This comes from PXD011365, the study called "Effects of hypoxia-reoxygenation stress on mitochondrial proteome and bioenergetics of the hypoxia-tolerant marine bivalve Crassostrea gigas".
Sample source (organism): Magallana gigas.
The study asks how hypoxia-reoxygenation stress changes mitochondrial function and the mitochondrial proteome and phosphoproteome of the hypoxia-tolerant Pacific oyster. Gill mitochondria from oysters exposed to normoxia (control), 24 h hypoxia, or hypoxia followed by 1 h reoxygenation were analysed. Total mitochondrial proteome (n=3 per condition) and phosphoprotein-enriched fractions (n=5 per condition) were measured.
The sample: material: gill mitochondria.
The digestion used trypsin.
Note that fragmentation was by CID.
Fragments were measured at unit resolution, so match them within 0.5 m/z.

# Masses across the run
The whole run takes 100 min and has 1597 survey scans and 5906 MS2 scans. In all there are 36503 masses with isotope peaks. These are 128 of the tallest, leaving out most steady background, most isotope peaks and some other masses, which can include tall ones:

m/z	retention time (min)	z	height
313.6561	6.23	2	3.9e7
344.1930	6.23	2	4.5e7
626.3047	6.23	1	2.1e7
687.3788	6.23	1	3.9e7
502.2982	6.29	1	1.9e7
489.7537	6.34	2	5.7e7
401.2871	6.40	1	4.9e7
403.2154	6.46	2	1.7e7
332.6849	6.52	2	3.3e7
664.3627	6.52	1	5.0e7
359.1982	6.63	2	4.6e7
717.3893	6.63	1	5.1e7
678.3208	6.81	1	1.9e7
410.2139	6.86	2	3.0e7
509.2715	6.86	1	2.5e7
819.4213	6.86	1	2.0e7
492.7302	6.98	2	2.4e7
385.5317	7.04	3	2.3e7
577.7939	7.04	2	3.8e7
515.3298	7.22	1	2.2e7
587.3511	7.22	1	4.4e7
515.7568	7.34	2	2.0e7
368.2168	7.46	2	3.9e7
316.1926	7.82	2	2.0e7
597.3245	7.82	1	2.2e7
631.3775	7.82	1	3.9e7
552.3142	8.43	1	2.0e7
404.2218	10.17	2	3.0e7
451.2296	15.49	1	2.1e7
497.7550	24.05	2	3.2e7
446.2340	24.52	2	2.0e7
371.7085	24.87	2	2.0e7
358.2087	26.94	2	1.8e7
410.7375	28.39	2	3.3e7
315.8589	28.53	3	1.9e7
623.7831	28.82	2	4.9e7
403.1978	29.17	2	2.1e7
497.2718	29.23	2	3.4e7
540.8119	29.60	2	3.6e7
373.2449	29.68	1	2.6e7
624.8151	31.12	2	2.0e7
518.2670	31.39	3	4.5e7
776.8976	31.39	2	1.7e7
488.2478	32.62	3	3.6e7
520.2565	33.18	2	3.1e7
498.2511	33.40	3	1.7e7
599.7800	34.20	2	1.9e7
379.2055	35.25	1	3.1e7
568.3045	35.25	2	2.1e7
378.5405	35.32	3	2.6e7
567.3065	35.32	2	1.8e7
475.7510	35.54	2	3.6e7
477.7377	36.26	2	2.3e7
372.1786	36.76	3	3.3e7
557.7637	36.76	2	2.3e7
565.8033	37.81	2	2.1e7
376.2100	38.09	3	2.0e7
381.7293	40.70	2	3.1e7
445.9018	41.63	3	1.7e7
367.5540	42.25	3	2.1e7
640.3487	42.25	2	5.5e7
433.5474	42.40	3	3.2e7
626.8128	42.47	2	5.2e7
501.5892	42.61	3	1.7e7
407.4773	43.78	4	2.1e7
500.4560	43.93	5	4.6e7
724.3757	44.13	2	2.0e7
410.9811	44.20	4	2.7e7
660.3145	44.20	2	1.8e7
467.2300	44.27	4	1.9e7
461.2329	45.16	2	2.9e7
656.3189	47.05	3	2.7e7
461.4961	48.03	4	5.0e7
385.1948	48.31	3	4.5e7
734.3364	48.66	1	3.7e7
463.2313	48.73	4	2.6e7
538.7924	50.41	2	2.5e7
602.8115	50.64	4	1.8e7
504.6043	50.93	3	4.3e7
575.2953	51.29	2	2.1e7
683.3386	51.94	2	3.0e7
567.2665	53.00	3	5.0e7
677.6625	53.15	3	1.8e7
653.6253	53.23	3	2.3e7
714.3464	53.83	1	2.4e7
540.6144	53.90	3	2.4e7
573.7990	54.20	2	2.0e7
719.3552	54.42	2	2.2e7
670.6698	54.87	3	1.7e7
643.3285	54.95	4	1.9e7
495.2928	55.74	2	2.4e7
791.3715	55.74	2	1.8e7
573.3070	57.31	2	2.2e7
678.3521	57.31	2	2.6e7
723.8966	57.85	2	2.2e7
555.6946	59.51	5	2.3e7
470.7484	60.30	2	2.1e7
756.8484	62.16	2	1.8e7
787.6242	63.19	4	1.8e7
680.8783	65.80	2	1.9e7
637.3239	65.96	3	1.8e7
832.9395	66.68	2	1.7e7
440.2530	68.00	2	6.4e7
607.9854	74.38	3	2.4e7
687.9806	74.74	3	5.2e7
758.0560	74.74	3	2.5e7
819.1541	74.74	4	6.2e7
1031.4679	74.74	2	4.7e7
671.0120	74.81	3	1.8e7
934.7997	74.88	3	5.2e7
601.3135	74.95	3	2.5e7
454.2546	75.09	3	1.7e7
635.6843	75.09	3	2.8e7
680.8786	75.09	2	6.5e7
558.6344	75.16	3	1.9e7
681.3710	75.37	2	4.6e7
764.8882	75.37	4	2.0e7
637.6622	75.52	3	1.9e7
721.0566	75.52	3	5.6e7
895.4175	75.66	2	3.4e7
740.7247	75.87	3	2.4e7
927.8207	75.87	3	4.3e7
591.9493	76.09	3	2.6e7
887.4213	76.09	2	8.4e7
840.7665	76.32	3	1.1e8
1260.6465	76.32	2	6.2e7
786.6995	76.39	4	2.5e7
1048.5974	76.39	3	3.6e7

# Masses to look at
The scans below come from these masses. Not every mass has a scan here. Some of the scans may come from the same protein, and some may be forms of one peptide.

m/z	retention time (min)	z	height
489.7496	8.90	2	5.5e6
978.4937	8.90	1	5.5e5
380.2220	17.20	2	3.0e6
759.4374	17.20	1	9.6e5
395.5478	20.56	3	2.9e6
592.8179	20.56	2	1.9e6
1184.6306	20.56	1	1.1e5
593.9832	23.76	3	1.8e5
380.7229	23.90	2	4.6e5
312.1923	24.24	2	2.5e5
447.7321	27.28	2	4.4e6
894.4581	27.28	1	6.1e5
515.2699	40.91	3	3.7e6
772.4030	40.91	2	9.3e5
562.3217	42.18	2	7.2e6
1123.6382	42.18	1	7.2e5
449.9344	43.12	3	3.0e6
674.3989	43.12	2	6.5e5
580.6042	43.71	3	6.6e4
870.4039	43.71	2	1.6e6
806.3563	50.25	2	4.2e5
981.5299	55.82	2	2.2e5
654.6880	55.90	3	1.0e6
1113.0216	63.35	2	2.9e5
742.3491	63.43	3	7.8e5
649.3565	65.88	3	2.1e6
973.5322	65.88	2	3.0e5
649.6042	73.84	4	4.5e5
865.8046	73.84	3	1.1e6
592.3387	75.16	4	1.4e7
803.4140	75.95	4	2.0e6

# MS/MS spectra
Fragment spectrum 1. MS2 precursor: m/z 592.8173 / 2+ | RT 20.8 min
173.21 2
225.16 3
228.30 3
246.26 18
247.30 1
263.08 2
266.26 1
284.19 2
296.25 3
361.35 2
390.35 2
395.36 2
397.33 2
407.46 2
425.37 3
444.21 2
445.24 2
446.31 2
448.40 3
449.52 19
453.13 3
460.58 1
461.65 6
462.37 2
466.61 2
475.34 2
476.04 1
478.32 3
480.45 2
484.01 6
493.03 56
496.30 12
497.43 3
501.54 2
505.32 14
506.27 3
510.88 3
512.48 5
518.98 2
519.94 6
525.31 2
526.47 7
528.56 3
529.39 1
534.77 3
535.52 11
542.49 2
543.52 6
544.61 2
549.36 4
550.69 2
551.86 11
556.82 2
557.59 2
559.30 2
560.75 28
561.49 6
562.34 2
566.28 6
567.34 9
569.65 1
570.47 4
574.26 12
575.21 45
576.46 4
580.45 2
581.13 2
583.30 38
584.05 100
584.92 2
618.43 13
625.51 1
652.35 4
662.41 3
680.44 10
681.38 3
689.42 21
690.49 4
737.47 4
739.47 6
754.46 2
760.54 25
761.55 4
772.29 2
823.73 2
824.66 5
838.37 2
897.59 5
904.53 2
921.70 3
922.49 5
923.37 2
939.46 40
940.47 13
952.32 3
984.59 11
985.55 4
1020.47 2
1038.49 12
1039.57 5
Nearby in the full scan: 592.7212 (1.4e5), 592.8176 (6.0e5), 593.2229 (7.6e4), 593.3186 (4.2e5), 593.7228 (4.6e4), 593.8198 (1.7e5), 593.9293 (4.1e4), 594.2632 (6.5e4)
Rank 1: SISHAALGSDVK (prob. 0.99)
Protein: UspA domain-containing protein (CGI_10007259, K1P878, Magallana gigas)
Peak labels:
  246.26 y_2
  361.35 y_3
  448.40 y_4
  505.32 y_5
  618.43 y_6
  689.42 y_7
  760.54 y_8
  897.59 y_9
  449.52 y_9^2+
  984.59 y_10
  493.03 y_10^2+
  425.37 b_4
  496.30 b_5
  567.34 b_6
  680.44 b_7
  737.47 b_8
  939.46 b_10
  1038.49 b_11
  228.30 y_2-H2O
  478.32 b_5-H2O
  662.41 b_7-H2O
  397.33 a_4
  584.05 prec-H2O^2+
  497.43 b_5 isotope
  506.27 y_5 isotope
  681.38 b_7 isotope
  690.49 y_7 isotope
  761.55 y_8 isotope
  940.47 b_10 isotope
  985.55 y_10 isotope
  1039.57 b_11 isotope

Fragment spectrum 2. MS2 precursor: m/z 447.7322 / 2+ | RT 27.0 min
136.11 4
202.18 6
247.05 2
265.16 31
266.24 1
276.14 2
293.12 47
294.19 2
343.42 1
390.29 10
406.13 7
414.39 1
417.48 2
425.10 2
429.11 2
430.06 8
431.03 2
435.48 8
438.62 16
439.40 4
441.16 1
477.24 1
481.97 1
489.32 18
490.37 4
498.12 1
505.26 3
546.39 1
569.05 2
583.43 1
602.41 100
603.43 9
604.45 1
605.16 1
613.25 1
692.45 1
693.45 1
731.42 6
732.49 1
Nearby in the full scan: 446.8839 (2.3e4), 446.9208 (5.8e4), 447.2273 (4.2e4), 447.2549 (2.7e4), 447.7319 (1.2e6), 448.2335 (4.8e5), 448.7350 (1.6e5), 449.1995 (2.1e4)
Rank 1: YELVNEK (prob. 0.99)
Protein: Syntaxin-5 (CGI_10010550, K1QBE2, Magallana gigas)
Peak labels:
  390.29 y_3
  489.32 y_4
  602.41 y_5
  293.12 b_2
  406.13 b_3
  505.26 b_4
  265.16 a_2
  438.62 prec-H2O^2+
  490.37 y_4 isotope
  603.43 y_5 isotope

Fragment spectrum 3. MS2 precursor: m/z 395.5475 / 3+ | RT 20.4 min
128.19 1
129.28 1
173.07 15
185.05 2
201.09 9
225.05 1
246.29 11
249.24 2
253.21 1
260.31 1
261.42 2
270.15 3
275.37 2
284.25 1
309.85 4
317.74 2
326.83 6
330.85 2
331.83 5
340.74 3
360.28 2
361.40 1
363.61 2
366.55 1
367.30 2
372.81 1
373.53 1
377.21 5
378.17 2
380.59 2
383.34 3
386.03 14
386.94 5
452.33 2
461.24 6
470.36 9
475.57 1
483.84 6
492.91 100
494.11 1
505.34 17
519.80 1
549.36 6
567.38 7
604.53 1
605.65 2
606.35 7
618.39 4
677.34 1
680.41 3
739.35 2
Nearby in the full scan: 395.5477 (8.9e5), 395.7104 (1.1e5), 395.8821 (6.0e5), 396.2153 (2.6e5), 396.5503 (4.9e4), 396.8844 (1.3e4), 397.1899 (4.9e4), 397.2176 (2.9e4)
Same neutral mass as scan 1, in a different charge state and at about the same time. The peaks in common include scan 1's b_6, b_7, y_2, y_5, y_6 and y_10^2+.
Rank 1: SISHAALGSDVK (prob. 0.99)
Protein: UspA domain-containing protein (CGI_10007259, K1P878, Magallana gigas)
Peak labels:
  246.29 y_2
  505.34 y_5
  618.39 y_6
  309.85 y_6^2+
  492.91 y_10^2+
  201.09 b_2
  567.38 b_6
  680.41 b_7
  340.74 b_7^2+
  470.36 b_10^2+
  483.84 y_10-H2O^2+
  270.15 b_3-H2O
  331.83 b_7-H2O^2+
  461.24 b_10-H2O^2+
  173.07 a_2

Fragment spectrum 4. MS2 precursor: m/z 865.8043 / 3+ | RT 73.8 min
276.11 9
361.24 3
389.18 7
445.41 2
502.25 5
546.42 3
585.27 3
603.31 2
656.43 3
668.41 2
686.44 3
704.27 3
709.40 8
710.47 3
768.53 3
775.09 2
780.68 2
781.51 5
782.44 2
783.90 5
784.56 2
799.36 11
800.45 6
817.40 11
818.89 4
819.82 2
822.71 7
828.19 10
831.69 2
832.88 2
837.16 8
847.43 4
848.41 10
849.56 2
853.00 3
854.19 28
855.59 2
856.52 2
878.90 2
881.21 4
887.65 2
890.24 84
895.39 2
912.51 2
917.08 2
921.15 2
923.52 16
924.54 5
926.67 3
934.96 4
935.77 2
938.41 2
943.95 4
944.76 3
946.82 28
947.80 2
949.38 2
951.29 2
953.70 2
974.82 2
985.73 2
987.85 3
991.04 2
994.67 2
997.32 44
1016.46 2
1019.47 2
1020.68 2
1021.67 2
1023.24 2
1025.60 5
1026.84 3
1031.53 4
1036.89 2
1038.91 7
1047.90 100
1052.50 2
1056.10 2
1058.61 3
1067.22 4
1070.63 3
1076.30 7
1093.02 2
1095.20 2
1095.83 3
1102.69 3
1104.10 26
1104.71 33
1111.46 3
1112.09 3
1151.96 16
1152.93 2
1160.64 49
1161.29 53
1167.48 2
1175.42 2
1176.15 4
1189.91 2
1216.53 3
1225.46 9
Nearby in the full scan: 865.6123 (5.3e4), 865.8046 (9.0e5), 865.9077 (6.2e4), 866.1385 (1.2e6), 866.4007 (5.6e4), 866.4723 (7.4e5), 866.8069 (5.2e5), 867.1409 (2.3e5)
Rank 1: FQLLTTIPDEGEKSLTLYTAQVK (prob. 0.99)
Protein: Copper acquisition factor BIM1-like domain-containing protein (A0A8W8MXZ2, Magallana gigas)
Peak labels:
  445.41 y_4
  546.42 y_5
  709.40 y_6
  923.52 y_8
  783.90 y_14^2+
  890.24 y_16^2+
  946.82 y_17^2+
  997.32 y_18^2+
  1047.90 y_19^2+
  1104.10 y_20^2+
  1160.64 y_21^2+
  276.11 b_2
  389.18 b_3
  502.25 b_4
  603.31 b_5
  817.40 b_7
  837.16 b_15^2+
  943.95 b_17^2+
  1025.60 b_18^2+
  1225.46 b_22^2+
  799.36 b_7-H2O
  828.19 b_15-H2O^2+
  361.24 a_3
  1151.96 y_21-H2O^2+ or y_21-NH3^2+
  710.47 y_6 isotope
  924.54 y_8 isotope

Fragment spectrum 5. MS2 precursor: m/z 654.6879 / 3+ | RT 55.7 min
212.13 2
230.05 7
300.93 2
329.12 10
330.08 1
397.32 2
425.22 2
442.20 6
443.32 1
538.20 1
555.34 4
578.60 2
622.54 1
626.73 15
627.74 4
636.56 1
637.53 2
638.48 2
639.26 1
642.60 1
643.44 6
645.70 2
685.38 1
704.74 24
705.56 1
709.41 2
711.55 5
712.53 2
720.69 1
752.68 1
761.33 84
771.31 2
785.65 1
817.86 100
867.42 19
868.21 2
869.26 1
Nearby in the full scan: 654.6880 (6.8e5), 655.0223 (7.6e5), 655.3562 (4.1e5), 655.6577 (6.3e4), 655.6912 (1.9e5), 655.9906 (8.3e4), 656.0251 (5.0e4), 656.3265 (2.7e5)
Rank 1: DNVIIRPGQM[+15.9949]LSVTFQK (prob. 0.98)
Protein: Copper acquisition factor BIM1-like domain-containing protein (A0A8W8MXZ2, Magallana gigas)
Peak labels:
  626.73 y_11^2+
  704.74 y_12^2+
  761.33 y_13^2+
  817.86 y_14^2+
  867.42 y_15^2+
  230.05 b_2
  329.12 b_3
  442.20 b_4
  555.34 b_5
  425.22 b_4-NH3
  443.32 b_4 isotope

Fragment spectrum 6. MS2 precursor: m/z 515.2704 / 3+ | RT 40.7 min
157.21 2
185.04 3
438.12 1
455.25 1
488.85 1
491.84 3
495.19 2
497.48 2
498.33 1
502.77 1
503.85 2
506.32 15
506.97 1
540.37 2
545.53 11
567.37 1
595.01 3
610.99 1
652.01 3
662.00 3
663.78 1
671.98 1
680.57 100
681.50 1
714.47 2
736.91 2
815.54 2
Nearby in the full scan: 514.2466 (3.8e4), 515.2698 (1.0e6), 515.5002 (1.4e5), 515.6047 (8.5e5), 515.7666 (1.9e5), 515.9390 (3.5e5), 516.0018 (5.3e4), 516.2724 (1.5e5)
Rank 1: ALGNVLEEEAKENK (prob. 0.90)
Protein: UspA domain-containing protein (CGI_10007259, K1P878, Magallana gigas)
Peak labels:
  545.53 y_9^2+
  595.01 y_10^2+
  652.01 y_11^2+
  680.57 y_12^2+
  491.84 y_13^3+
  185.04 b_2

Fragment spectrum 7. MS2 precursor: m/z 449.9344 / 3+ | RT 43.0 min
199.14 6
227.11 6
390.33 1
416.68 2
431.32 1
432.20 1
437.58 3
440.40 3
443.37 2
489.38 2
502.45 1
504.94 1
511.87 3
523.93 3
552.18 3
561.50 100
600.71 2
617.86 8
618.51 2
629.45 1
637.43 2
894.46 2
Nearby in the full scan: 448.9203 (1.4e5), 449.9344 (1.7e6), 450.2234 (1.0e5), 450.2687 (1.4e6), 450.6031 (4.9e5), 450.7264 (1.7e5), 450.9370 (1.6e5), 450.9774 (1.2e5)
Rank 1: LIVKYELVNEK (prob. 0.99)
Protein: Syntaxin-5 (CGI_10010550, K1QBE2, Magallana gigas)
Peak labels:
  390.33 y_3
  489.38 y_4
  894.46 y_7
  511.87 y_8^2+
  561.50 y_9^2+
  617.86 y_10^2+
  227.11 b_2
  437.58 b_4-NH3
  199.14 a_2

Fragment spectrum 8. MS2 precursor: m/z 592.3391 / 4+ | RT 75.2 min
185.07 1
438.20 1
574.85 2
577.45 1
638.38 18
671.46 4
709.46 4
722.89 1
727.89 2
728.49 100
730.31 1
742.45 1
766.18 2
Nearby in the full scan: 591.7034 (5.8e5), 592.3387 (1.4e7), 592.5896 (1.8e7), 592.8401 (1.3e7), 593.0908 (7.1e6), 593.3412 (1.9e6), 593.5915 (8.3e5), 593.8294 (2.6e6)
Rank 1: ALGNVLEEEAKENKVILDLLR (prob. 0.90)
Protein: UspA domain-containing protein (CGI_10007259, K1P878, Magallana gigas)
Peak labels:
  742.45 y_6
  638.38 y_16^3+
  709.46 y_18^3+
  728.49 y_19^3+
  766.18 y_20^3+

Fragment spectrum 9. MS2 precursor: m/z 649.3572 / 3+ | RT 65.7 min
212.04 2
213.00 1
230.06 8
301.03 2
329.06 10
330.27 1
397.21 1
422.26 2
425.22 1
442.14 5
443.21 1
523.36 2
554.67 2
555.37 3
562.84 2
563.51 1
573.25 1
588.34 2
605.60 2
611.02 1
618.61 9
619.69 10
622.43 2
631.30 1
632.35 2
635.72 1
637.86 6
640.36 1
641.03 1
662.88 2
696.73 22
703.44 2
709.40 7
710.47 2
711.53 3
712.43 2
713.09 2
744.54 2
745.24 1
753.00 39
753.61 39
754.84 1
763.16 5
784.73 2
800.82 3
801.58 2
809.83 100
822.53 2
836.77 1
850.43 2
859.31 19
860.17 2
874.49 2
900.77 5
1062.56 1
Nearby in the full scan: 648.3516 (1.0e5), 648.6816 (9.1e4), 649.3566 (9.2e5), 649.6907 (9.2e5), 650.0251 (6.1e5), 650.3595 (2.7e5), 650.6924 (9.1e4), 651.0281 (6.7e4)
Relative to scan 5, this peptide measures about 15.99 Da lighter. Shared peaks include that scan's b_2, b_3, b_4 and b_5. Moved by the same mass, divided by the ion's charge: that scan's y_11^2+ to 618.61, y_12^2+ to 696.73, y_13^2+ to 753.00, y_14^2+ to 809.83, y_15^2+ to 859.31.
Rank 1: DNVIIRPGQMLSVTFQK (prob. 0.99)
Protein: Copper acquisition factor BIM1-like domain-containing protein (A0A8W8MXZ2, Magallana gigas)
Peak labels:
  523.36 y_4
  622.43 y_5
  709.40 y_6
  822.53 y_7
  618.61 y_11^2+
  696.73 y_12^2+
  753.00 y_13^2+
  809.83 y_14^2+
  859.31 y_15^2+
  230.06 b_2
  329.06 b_3
  442.14 b_4
  555.37 b_5
  711.53 b_6
  562.84 b_10^2+
  619.69 b_11^2+
  763.16 b_14^2+
  900.77 b_16^2+
  443.21 b_4 isotope
  710.47 y_6 isotope

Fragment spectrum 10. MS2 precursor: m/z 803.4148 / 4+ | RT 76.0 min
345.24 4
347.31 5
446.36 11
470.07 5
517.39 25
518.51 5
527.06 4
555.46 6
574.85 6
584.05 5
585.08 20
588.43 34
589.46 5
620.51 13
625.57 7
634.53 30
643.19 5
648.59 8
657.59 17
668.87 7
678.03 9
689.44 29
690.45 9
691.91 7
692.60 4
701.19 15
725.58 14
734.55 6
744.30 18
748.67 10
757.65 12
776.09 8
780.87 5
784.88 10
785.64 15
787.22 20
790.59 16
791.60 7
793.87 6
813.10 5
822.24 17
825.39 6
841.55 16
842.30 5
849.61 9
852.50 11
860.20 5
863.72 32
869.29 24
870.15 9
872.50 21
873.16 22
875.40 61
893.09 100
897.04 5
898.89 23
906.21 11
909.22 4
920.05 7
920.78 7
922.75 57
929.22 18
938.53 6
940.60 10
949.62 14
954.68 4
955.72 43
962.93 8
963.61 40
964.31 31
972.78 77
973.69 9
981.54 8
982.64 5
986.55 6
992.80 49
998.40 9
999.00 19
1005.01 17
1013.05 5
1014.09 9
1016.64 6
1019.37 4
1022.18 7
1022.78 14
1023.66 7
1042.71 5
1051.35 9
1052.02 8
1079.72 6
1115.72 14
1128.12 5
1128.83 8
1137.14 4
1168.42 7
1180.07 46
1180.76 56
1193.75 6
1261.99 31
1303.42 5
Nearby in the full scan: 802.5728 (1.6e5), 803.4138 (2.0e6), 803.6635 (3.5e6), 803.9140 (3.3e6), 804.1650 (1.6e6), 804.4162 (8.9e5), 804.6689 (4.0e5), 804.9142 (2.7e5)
Rank 1: AQDFHIILDDVSITELSFGKEYTAAVEAK (prob. 0.99)
Protein: Prohibitin (A0A8W8K0N9, Magallana gigas)
Peak labels:
  347.31 y_3
  446.36 y_4
  517.39 y_5
  588.43 y_6
  689.44 y_7
  852.50 y_8
  981.54 y_9
  657.59 y_12^2+
  701.19 y_13^2+
  757.65 y_14^2+
  822.24 y_15^2+
  872.50 y_16^2+
  929.22 y_17^2+
  972.78 y_18^2+
  1079.72 y_20^2+
  1137.14 y_21^2+
  1193.75 y_22^2+
  825.39 b_7
  938.53 b_8
  585.08 b_10^2+
  634.53 b_11^2+
  678.03 b_12^2+
  784.88 b_14^2+
  849.61 b_15^2+
  906.21 b_16^2+
  949.62 b_17^2+
  1115.72 b_20^2+
  744.30 b_20^3+
  1180.07 b_21^2+
  1261.99 b_22^2+
  875.40 b_23^3+
  922.75 b_25^3+
  955.72 b_26^3+
  748.67 y_14-H2O^2+
  940.60 b_17-H2O^2+
  518.51 y_5 isotope
  589.46 y_6 isotope
  690.45 y_7 isotope
  982.64 y_9 isotope

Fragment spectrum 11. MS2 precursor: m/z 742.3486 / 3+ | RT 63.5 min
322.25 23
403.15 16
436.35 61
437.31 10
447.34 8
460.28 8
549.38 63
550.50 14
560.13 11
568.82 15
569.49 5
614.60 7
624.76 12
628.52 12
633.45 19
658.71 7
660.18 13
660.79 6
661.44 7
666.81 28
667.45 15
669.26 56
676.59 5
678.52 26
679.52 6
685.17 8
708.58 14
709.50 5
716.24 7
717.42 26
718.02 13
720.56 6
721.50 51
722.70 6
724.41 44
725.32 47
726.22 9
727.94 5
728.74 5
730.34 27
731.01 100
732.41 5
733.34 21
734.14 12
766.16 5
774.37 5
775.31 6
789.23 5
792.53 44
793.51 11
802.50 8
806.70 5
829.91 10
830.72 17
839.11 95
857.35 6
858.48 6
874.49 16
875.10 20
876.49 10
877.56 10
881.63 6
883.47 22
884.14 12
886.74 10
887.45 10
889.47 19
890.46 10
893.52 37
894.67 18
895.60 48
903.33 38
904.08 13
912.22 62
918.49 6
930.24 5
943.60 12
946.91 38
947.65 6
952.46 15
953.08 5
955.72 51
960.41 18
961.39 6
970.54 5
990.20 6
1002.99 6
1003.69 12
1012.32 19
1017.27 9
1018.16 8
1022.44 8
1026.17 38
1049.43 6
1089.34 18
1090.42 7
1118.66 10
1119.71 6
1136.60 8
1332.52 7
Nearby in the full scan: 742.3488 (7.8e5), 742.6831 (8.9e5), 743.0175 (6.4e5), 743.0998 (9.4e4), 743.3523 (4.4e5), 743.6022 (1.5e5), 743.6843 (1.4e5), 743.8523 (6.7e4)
Rank 1: AMLSGPGQFAENETNEINFR (prob. 0.99)
Protein: Elongin-C (A0A8W8NB18, Magallana gigas)
Peak labels:
  322.25 y_2
  436.35 y_3
  549.38 y_4
  678.52 y_5
  792.53 y_6
  893.52 y_7
  447.34 y_7^2+
  1022.44 y_8
  1136.60 y_9
  568.82 y_9^2+
  633.45 y_10^2+
  669.26 y_11^2+
  883.47 y_15^2+
  912.22 y_16^2+
  955.72 y_17^2+
  1012.32 y_18^2+
  403.15 b_4
  460.28 b_5
  889.47 b_9
  960.41 b_10
  1332.52 b_13
  666.81 b_13^2+
  717.42 b_14^2+
  839.11 b_16^2+
  895.60 b_17^2+
  952.46 b_18^2+
  1026.17 b_19^2+
  661.44 y_5-NH3
  876.49 y_7-NH3
  874.49 y_15-H2O^2+
  724.41 b_8-H2O
  708.58 b_14-H2O^2+
  829.91 b_16-H2O^2+
  943.60 b_18-H2O^2+
  1017.27 b_19-H2O^2+
  437.31 y_3 isotope
  550.50 y_4 isotope
  679.52 y_5 isotope
  793.51 y_6 isotope
  890.46 b_9 isotope
  894.67 y_7 isotope
  961.39 b_10 isotope

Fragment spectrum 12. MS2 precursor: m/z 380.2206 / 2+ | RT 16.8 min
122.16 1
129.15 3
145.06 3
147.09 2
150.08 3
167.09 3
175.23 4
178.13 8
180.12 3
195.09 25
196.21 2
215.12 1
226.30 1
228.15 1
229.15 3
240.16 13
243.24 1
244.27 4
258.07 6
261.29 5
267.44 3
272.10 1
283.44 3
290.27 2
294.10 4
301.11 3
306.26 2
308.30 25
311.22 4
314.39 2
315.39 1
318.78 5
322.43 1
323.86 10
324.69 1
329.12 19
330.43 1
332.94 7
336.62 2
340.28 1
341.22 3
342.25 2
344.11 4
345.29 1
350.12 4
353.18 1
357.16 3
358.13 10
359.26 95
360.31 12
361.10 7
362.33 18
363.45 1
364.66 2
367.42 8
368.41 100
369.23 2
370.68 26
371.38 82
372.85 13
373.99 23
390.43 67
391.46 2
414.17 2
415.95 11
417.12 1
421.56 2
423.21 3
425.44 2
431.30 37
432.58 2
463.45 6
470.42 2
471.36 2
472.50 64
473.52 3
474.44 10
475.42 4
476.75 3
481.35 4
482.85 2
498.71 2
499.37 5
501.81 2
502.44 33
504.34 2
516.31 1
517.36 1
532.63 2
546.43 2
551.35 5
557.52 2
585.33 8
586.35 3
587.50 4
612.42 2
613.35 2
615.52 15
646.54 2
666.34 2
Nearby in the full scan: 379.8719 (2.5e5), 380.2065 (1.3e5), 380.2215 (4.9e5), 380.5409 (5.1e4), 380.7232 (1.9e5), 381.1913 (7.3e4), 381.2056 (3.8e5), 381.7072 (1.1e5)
Rank 1: GSLAGINK (prob. 0.98)
Protein: Copper acquisition factor BIM1-like domain-containing protein (A0A8W8MXZ2, Magallana gigas)
Peak labels:
  147.09 y_1
  261.29 y_2
  431.30 y_4
  502.44 y_5
  615.52 y_6
  308.30 y_6^2+
  145.06 b_2
  258.07 b_3
  329.12 b_4
  499.37 b_6
  613.35 b_7
  129.15 y_1-H2O
  240.16 b_3-H2O
  311.22 b_4-H2O
  481.35 b_6-H2O
  585.33 a_7
  371.38 prec-H2O^2+

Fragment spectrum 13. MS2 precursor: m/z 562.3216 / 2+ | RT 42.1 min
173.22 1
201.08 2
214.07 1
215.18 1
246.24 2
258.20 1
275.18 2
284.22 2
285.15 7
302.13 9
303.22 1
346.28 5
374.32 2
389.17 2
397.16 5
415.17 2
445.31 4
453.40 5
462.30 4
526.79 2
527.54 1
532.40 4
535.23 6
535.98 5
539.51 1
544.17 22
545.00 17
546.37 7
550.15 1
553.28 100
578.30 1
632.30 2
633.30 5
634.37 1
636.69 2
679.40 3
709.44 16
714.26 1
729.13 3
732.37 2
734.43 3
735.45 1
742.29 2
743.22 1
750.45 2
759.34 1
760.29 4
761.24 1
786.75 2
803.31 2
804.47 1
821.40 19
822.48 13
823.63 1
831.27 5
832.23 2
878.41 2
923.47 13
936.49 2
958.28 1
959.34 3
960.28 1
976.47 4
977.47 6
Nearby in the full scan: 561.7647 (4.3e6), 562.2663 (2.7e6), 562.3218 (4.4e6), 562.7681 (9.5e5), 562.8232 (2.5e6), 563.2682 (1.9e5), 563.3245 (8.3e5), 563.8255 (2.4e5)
Against scan 4, the neutral mass is about 1471.76 Da lighter. Shared peaks include scan 4's y_4, y_5, y_6 and y_8.
Rank 1: SLTLYTAQVK (prob. 0.99)
Protein: Copper acquisition factor BIM1-like domain-containing protein (A0A8W8MXZ2, Magallana gigas)
Peak labels:
  374.32 y_3
  445.31 y_4
  546.37 y_5
  709.44 y_6
  822.48 y_7
  923.47 y_8
  462.30 y_8^2+
  201.08 b_2
  302.13 b_3
  415.17 b_4
  679.40 b_6
  977.47 b_9
  285.15 b_3-NH3
  397.16 b_4-H2O
  553.28 prec-H2O^2+
  823.63 y_7 isotope

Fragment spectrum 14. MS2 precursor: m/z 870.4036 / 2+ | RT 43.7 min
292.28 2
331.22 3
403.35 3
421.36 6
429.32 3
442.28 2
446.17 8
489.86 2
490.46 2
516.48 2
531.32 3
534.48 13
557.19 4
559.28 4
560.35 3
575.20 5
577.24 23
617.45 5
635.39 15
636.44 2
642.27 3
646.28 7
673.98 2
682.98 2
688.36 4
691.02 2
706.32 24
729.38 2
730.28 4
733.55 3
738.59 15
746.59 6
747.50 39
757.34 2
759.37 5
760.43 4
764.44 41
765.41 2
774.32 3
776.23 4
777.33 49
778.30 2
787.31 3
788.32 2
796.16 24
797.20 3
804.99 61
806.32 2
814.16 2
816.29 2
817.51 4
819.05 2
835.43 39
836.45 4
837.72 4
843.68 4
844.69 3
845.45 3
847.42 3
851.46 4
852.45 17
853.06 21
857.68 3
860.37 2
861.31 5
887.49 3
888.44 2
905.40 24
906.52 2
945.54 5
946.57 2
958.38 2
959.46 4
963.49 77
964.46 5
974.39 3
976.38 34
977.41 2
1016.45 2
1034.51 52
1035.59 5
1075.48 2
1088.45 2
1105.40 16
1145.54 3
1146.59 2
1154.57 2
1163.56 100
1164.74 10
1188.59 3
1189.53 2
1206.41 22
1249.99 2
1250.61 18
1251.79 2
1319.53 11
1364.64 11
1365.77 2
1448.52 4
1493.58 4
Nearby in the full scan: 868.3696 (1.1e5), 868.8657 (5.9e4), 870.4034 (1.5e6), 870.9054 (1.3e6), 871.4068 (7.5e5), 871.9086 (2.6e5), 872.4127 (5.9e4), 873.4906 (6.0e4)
Rank 1: KYELTEAQAESNEDL (prob. 0.99)
Protein: Peptidyl-prolyl cis-trans isomerase (A0A8W8IB78, Magallana gigas)
Peak labels:
  577.24 y_5
  706.32 y_6
  777.33 y_7
  905.40 y_8
  976.38 y_9
  1105.40 y_10
  1206.41 y_11
  1319.53 y_12
  421.36 b_3
  534.48 b_4
  635.39 b_5
  764.44 b_6
  835.43 b_7
  963.49 b_8
  1034.51 b_9
  1163.56 b_10
  1250.61 b_11
  1364.64 b_12
  1493.58 b_13
  804.99 b_14^2+
  559.28 y_5-H2O
  688.36 y_6-H2O
  759.37 y_7-H2O
  958.38 y_9-H2O
  959.46 y_9-NH3
  1088.45 y_10-NH3
  1188.59 y_11-H2O
  403.35 b_3-H2O
  817.51 b_7-H2O
  945.54 b_8-H2O
  1016.45 b_9-H2O
  1145.54 b_10-H2O
  747.50 b_13^2+ or b_6-NH3
  636.44 b_5 isotope
  765.41 b_6 isotope
  778.30 y_7 isotope
  836.45 b_7 isotope
  906.52 y_8 isotope
  964.46 b_8 isotope
  977.41 y_9 isotope
  1035.59 b_9 isotope
  1164.74 b_10 isotope
  1251.79 b_11 isotope
  1365.77 b_12 isotope

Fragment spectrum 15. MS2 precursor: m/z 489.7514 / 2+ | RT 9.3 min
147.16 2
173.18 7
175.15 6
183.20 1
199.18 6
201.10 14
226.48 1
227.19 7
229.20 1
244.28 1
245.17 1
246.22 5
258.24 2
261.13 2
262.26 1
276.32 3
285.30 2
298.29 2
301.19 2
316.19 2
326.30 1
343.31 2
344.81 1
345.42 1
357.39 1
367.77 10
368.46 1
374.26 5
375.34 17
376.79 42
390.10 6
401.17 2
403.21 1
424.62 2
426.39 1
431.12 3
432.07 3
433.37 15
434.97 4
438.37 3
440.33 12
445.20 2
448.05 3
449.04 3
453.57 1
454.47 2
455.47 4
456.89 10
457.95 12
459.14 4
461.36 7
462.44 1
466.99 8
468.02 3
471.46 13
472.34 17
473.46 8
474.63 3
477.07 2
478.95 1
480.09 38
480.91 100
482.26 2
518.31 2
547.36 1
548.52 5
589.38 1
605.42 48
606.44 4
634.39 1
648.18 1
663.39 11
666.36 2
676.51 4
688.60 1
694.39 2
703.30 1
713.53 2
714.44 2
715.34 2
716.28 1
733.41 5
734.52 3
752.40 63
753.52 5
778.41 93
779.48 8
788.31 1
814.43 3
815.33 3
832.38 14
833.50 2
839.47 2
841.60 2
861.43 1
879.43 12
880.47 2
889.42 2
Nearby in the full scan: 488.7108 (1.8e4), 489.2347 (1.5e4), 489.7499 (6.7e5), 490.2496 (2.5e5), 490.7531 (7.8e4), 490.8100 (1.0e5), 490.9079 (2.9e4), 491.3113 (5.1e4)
Rank 1: VTDGM[+15.9949]NVVK (prob. 0.99)
Protein: Peptidyl-prolyl cis-trans isomerase (A0A8W8N8J6, Magallana gigas)
Peak labels:
  147.16 y_1
  246.22 y_2
  663.39 y_6
  778.41 y_7
  879.43 y_8
  440.33 y_8^2+
  201.10 b_2
  733.41 b_7
  832.38 b_8
  298.29 b_3-H2O
  814.43 b_8-H2O
  173.18 a_2
  480.91 prec-H2O^2+
  734.52 b_7 isotope
  779.48 y_7 isotope
  833.50 b_8 isotope
  880.47 y_8 isotope

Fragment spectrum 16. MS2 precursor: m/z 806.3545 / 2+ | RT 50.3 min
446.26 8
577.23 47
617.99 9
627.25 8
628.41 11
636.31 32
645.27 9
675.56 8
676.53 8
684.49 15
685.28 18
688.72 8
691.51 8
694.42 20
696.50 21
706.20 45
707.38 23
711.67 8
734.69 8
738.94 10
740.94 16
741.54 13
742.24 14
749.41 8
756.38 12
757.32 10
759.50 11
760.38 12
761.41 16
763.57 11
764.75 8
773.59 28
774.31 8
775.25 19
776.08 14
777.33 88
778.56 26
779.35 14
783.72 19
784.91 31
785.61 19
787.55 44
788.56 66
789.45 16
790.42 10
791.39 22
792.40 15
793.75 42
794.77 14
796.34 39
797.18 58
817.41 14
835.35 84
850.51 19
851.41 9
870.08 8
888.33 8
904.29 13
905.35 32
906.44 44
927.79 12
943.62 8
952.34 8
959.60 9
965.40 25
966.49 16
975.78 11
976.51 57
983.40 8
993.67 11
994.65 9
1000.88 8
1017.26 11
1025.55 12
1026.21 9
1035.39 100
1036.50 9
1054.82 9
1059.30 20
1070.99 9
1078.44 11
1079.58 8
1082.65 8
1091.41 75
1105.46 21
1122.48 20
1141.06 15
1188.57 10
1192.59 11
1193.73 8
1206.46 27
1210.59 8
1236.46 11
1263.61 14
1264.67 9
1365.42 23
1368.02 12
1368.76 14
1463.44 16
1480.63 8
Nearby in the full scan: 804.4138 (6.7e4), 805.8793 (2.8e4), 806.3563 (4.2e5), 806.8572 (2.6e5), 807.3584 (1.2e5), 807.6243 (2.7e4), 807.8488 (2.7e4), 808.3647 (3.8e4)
Compared with scan 14, the neutral mass is about 128.10 Da lighter. The peaks in common include that scan's y_5, y_6, y_7, y_8, y_9, y_10 and y_11. Shifted by that mass: that scan's b_6 to 636.31 (b_5 here), b_8 to 835.35 (b_7 here), b_9 to 906.44 (b_8 here), b_10 to 1035.39 (b_9 here), b_11 to 1122.48 (b_10 here).
Rank 1: YELTEAQAESNEDL (prob. 0.99)
Protein: Peptidyl-prolyl cis-trans isomerase (A0A8W8IB78, Magallana gigas)
Peak labels:
  577.23 y_5
  706.20 y_6
  777.33 y_7
  905.35 y_8
  976.51 y_9
  1105.46 y_10
  1206.46 y_11
  636.31 b_5
  835.35 b_7
  906.44 b_8
  1035.39 b_9
  1122.48 b_10
  1236.46 b_11
  1480.63 b_13
  817.41 b_7-H2O
  797.18 prec-H2O^2+
  1036.50 b_9 isotope

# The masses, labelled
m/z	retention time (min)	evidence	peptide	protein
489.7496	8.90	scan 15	VTDGM[+15.9949]NVVK	Peptidyl-prolyl cis-trans isomerase (A0A8W8N8J6)
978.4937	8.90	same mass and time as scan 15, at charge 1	VTDGM[+15.9949]NVVK	Peptidyl-prolyl cis-trans isomerase (A0A8W8N8J6)
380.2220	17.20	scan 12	GSLAGINK	Copper acquisition factor BIM1-like domain-containing protein (A0A8W8MXZ2)
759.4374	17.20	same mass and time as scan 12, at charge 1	GSLAGINK	Copper acquisition factor BIM1-like domain-containing protein (A0A8W8MXZ2)
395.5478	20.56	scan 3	SISHAALGSDVK	UspA domain-containing protein (K1P878)
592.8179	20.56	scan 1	SISHAALGSDVK	UspA domain-containing protein (K1P878)
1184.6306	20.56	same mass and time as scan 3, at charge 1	SISHAALGSDVK	UspA domain-containing protein (K1P878)
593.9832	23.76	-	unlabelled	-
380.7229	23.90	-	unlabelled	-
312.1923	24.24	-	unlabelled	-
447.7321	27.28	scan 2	YELVNEK	Syntaxin-5 (K1QBE2)
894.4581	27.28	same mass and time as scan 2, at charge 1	YELVNEK	Syntaxin-5 (K1QBE2)
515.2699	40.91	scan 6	ALGNVLEEEAKENK	UspA domain-containing protein (K1P878)
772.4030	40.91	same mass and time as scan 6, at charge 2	ALGNVLEEEAKENK	UspA domain-containing protein (K1P878)
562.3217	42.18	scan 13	SLTLYTAQVK	Copper acquisition factor BIM1-like domain-containing protein (A0A8W8MXZ2)
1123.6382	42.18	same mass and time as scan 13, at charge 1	SLTLYTAQVK	Copper acquisition factor BIM1-like domain-containing protein (A0A8W8MXZ2)
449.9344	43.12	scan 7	LIVKYELVNEK	Syntaxin-5 (K1QBE2)
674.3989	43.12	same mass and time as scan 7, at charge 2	LIVKYELVNEK	Syntaxin-5 (K1QBE2)
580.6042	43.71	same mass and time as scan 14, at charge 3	KYELTEAQAESNEDL	Peptidyl-prolyl cis-trans isomerase (A0A8W8IB78)
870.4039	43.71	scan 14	KYELTEAQAESNEDL	Peptidyl-prolyl cis-trans isomerase (A0A8W8IB78)
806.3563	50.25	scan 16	YELTEAQAESNEDL	Peptidyl-prolyl cis-trans isomerase (A0A8W8IB78)
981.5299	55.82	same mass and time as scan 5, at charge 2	DNVIIRPGQM[+15.9949]LSVTFQK	Copper acquisition factor BIM1-like domain-containing protein (A0A8W8MXZ2)
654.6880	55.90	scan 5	DNVIIRPGQM[+15.9949]LSVTFQK	Copper acquisition factor BIM1-like domain-containing protein (A0A8W8MXZ2)
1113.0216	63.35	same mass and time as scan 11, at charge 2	AMLSGPGQFAENETNEINFR	Elongin-C (A0A8W8NB18)
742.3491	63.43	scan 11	AMLSGPGQFAENETNEINFR	Elongin-C (A0A8W8NB18)
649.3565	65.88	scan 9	DNVIIRPGQMLSVTFQK	Copper acquisition factor BIM1-like domain-containing protein (A0A8W8MXZ2)
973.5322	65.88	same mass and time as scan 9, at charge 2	DNVIIRPGQMLSVTFQK	Copper acquisition factor BIM1-like domain-containing protein (A0A8W8MXZ2)
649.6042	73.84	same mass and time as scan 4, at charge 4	FQLLTTIPDEGEKSLTLYTAQVK	Copper acquisition factor BIM1-like domain-containing protein (A0A8W8MXZ2)
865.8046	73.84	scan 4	FQLLTTIPDEGEKSLTLYTAQVK	Copper acquisition factor BIM1-like domain-containing protein (A0A8W8MXZ2)
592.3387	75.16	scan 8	ALGNVLEEEAKENKVILDLLR	UspA domain-containing protein (K1P878)
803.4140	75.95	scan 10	AQDFHIILDDVSITELSFGKEYTAAVEAK	Prohibitin (A0A8W8K0N9)

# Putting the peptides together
- Scans 1, 3, 6 and 8: 3 peptides of UspA domain-containing protein (CGI_10007259, K1P878, Magallana gigas). These scans cover residues 47-79 of its 496 residues.
- Scans 2 and 7: 2 peptides of Syntaxin-5 (CGI_10010550, K1QBE2, Magallana gigas). These scans cover residues 459-469 of its 483 residues.
- Scans 4, 5, 9, 12 and 13: 4 peptides of Copper acquisition factor BIM1-like domain-containing protein (A0A8W8MXZ2, Magallana gigas). These scans cover residues 32-39, 60-76 and 101-123 of its 159 residues.
- Scans 14 and 16: 2 peptides of Peptidyl-prolyl cis-trans isomerase (A0A8W8IB78, Magallana gigas). These scans cover residues 224-238 of its 238 residues.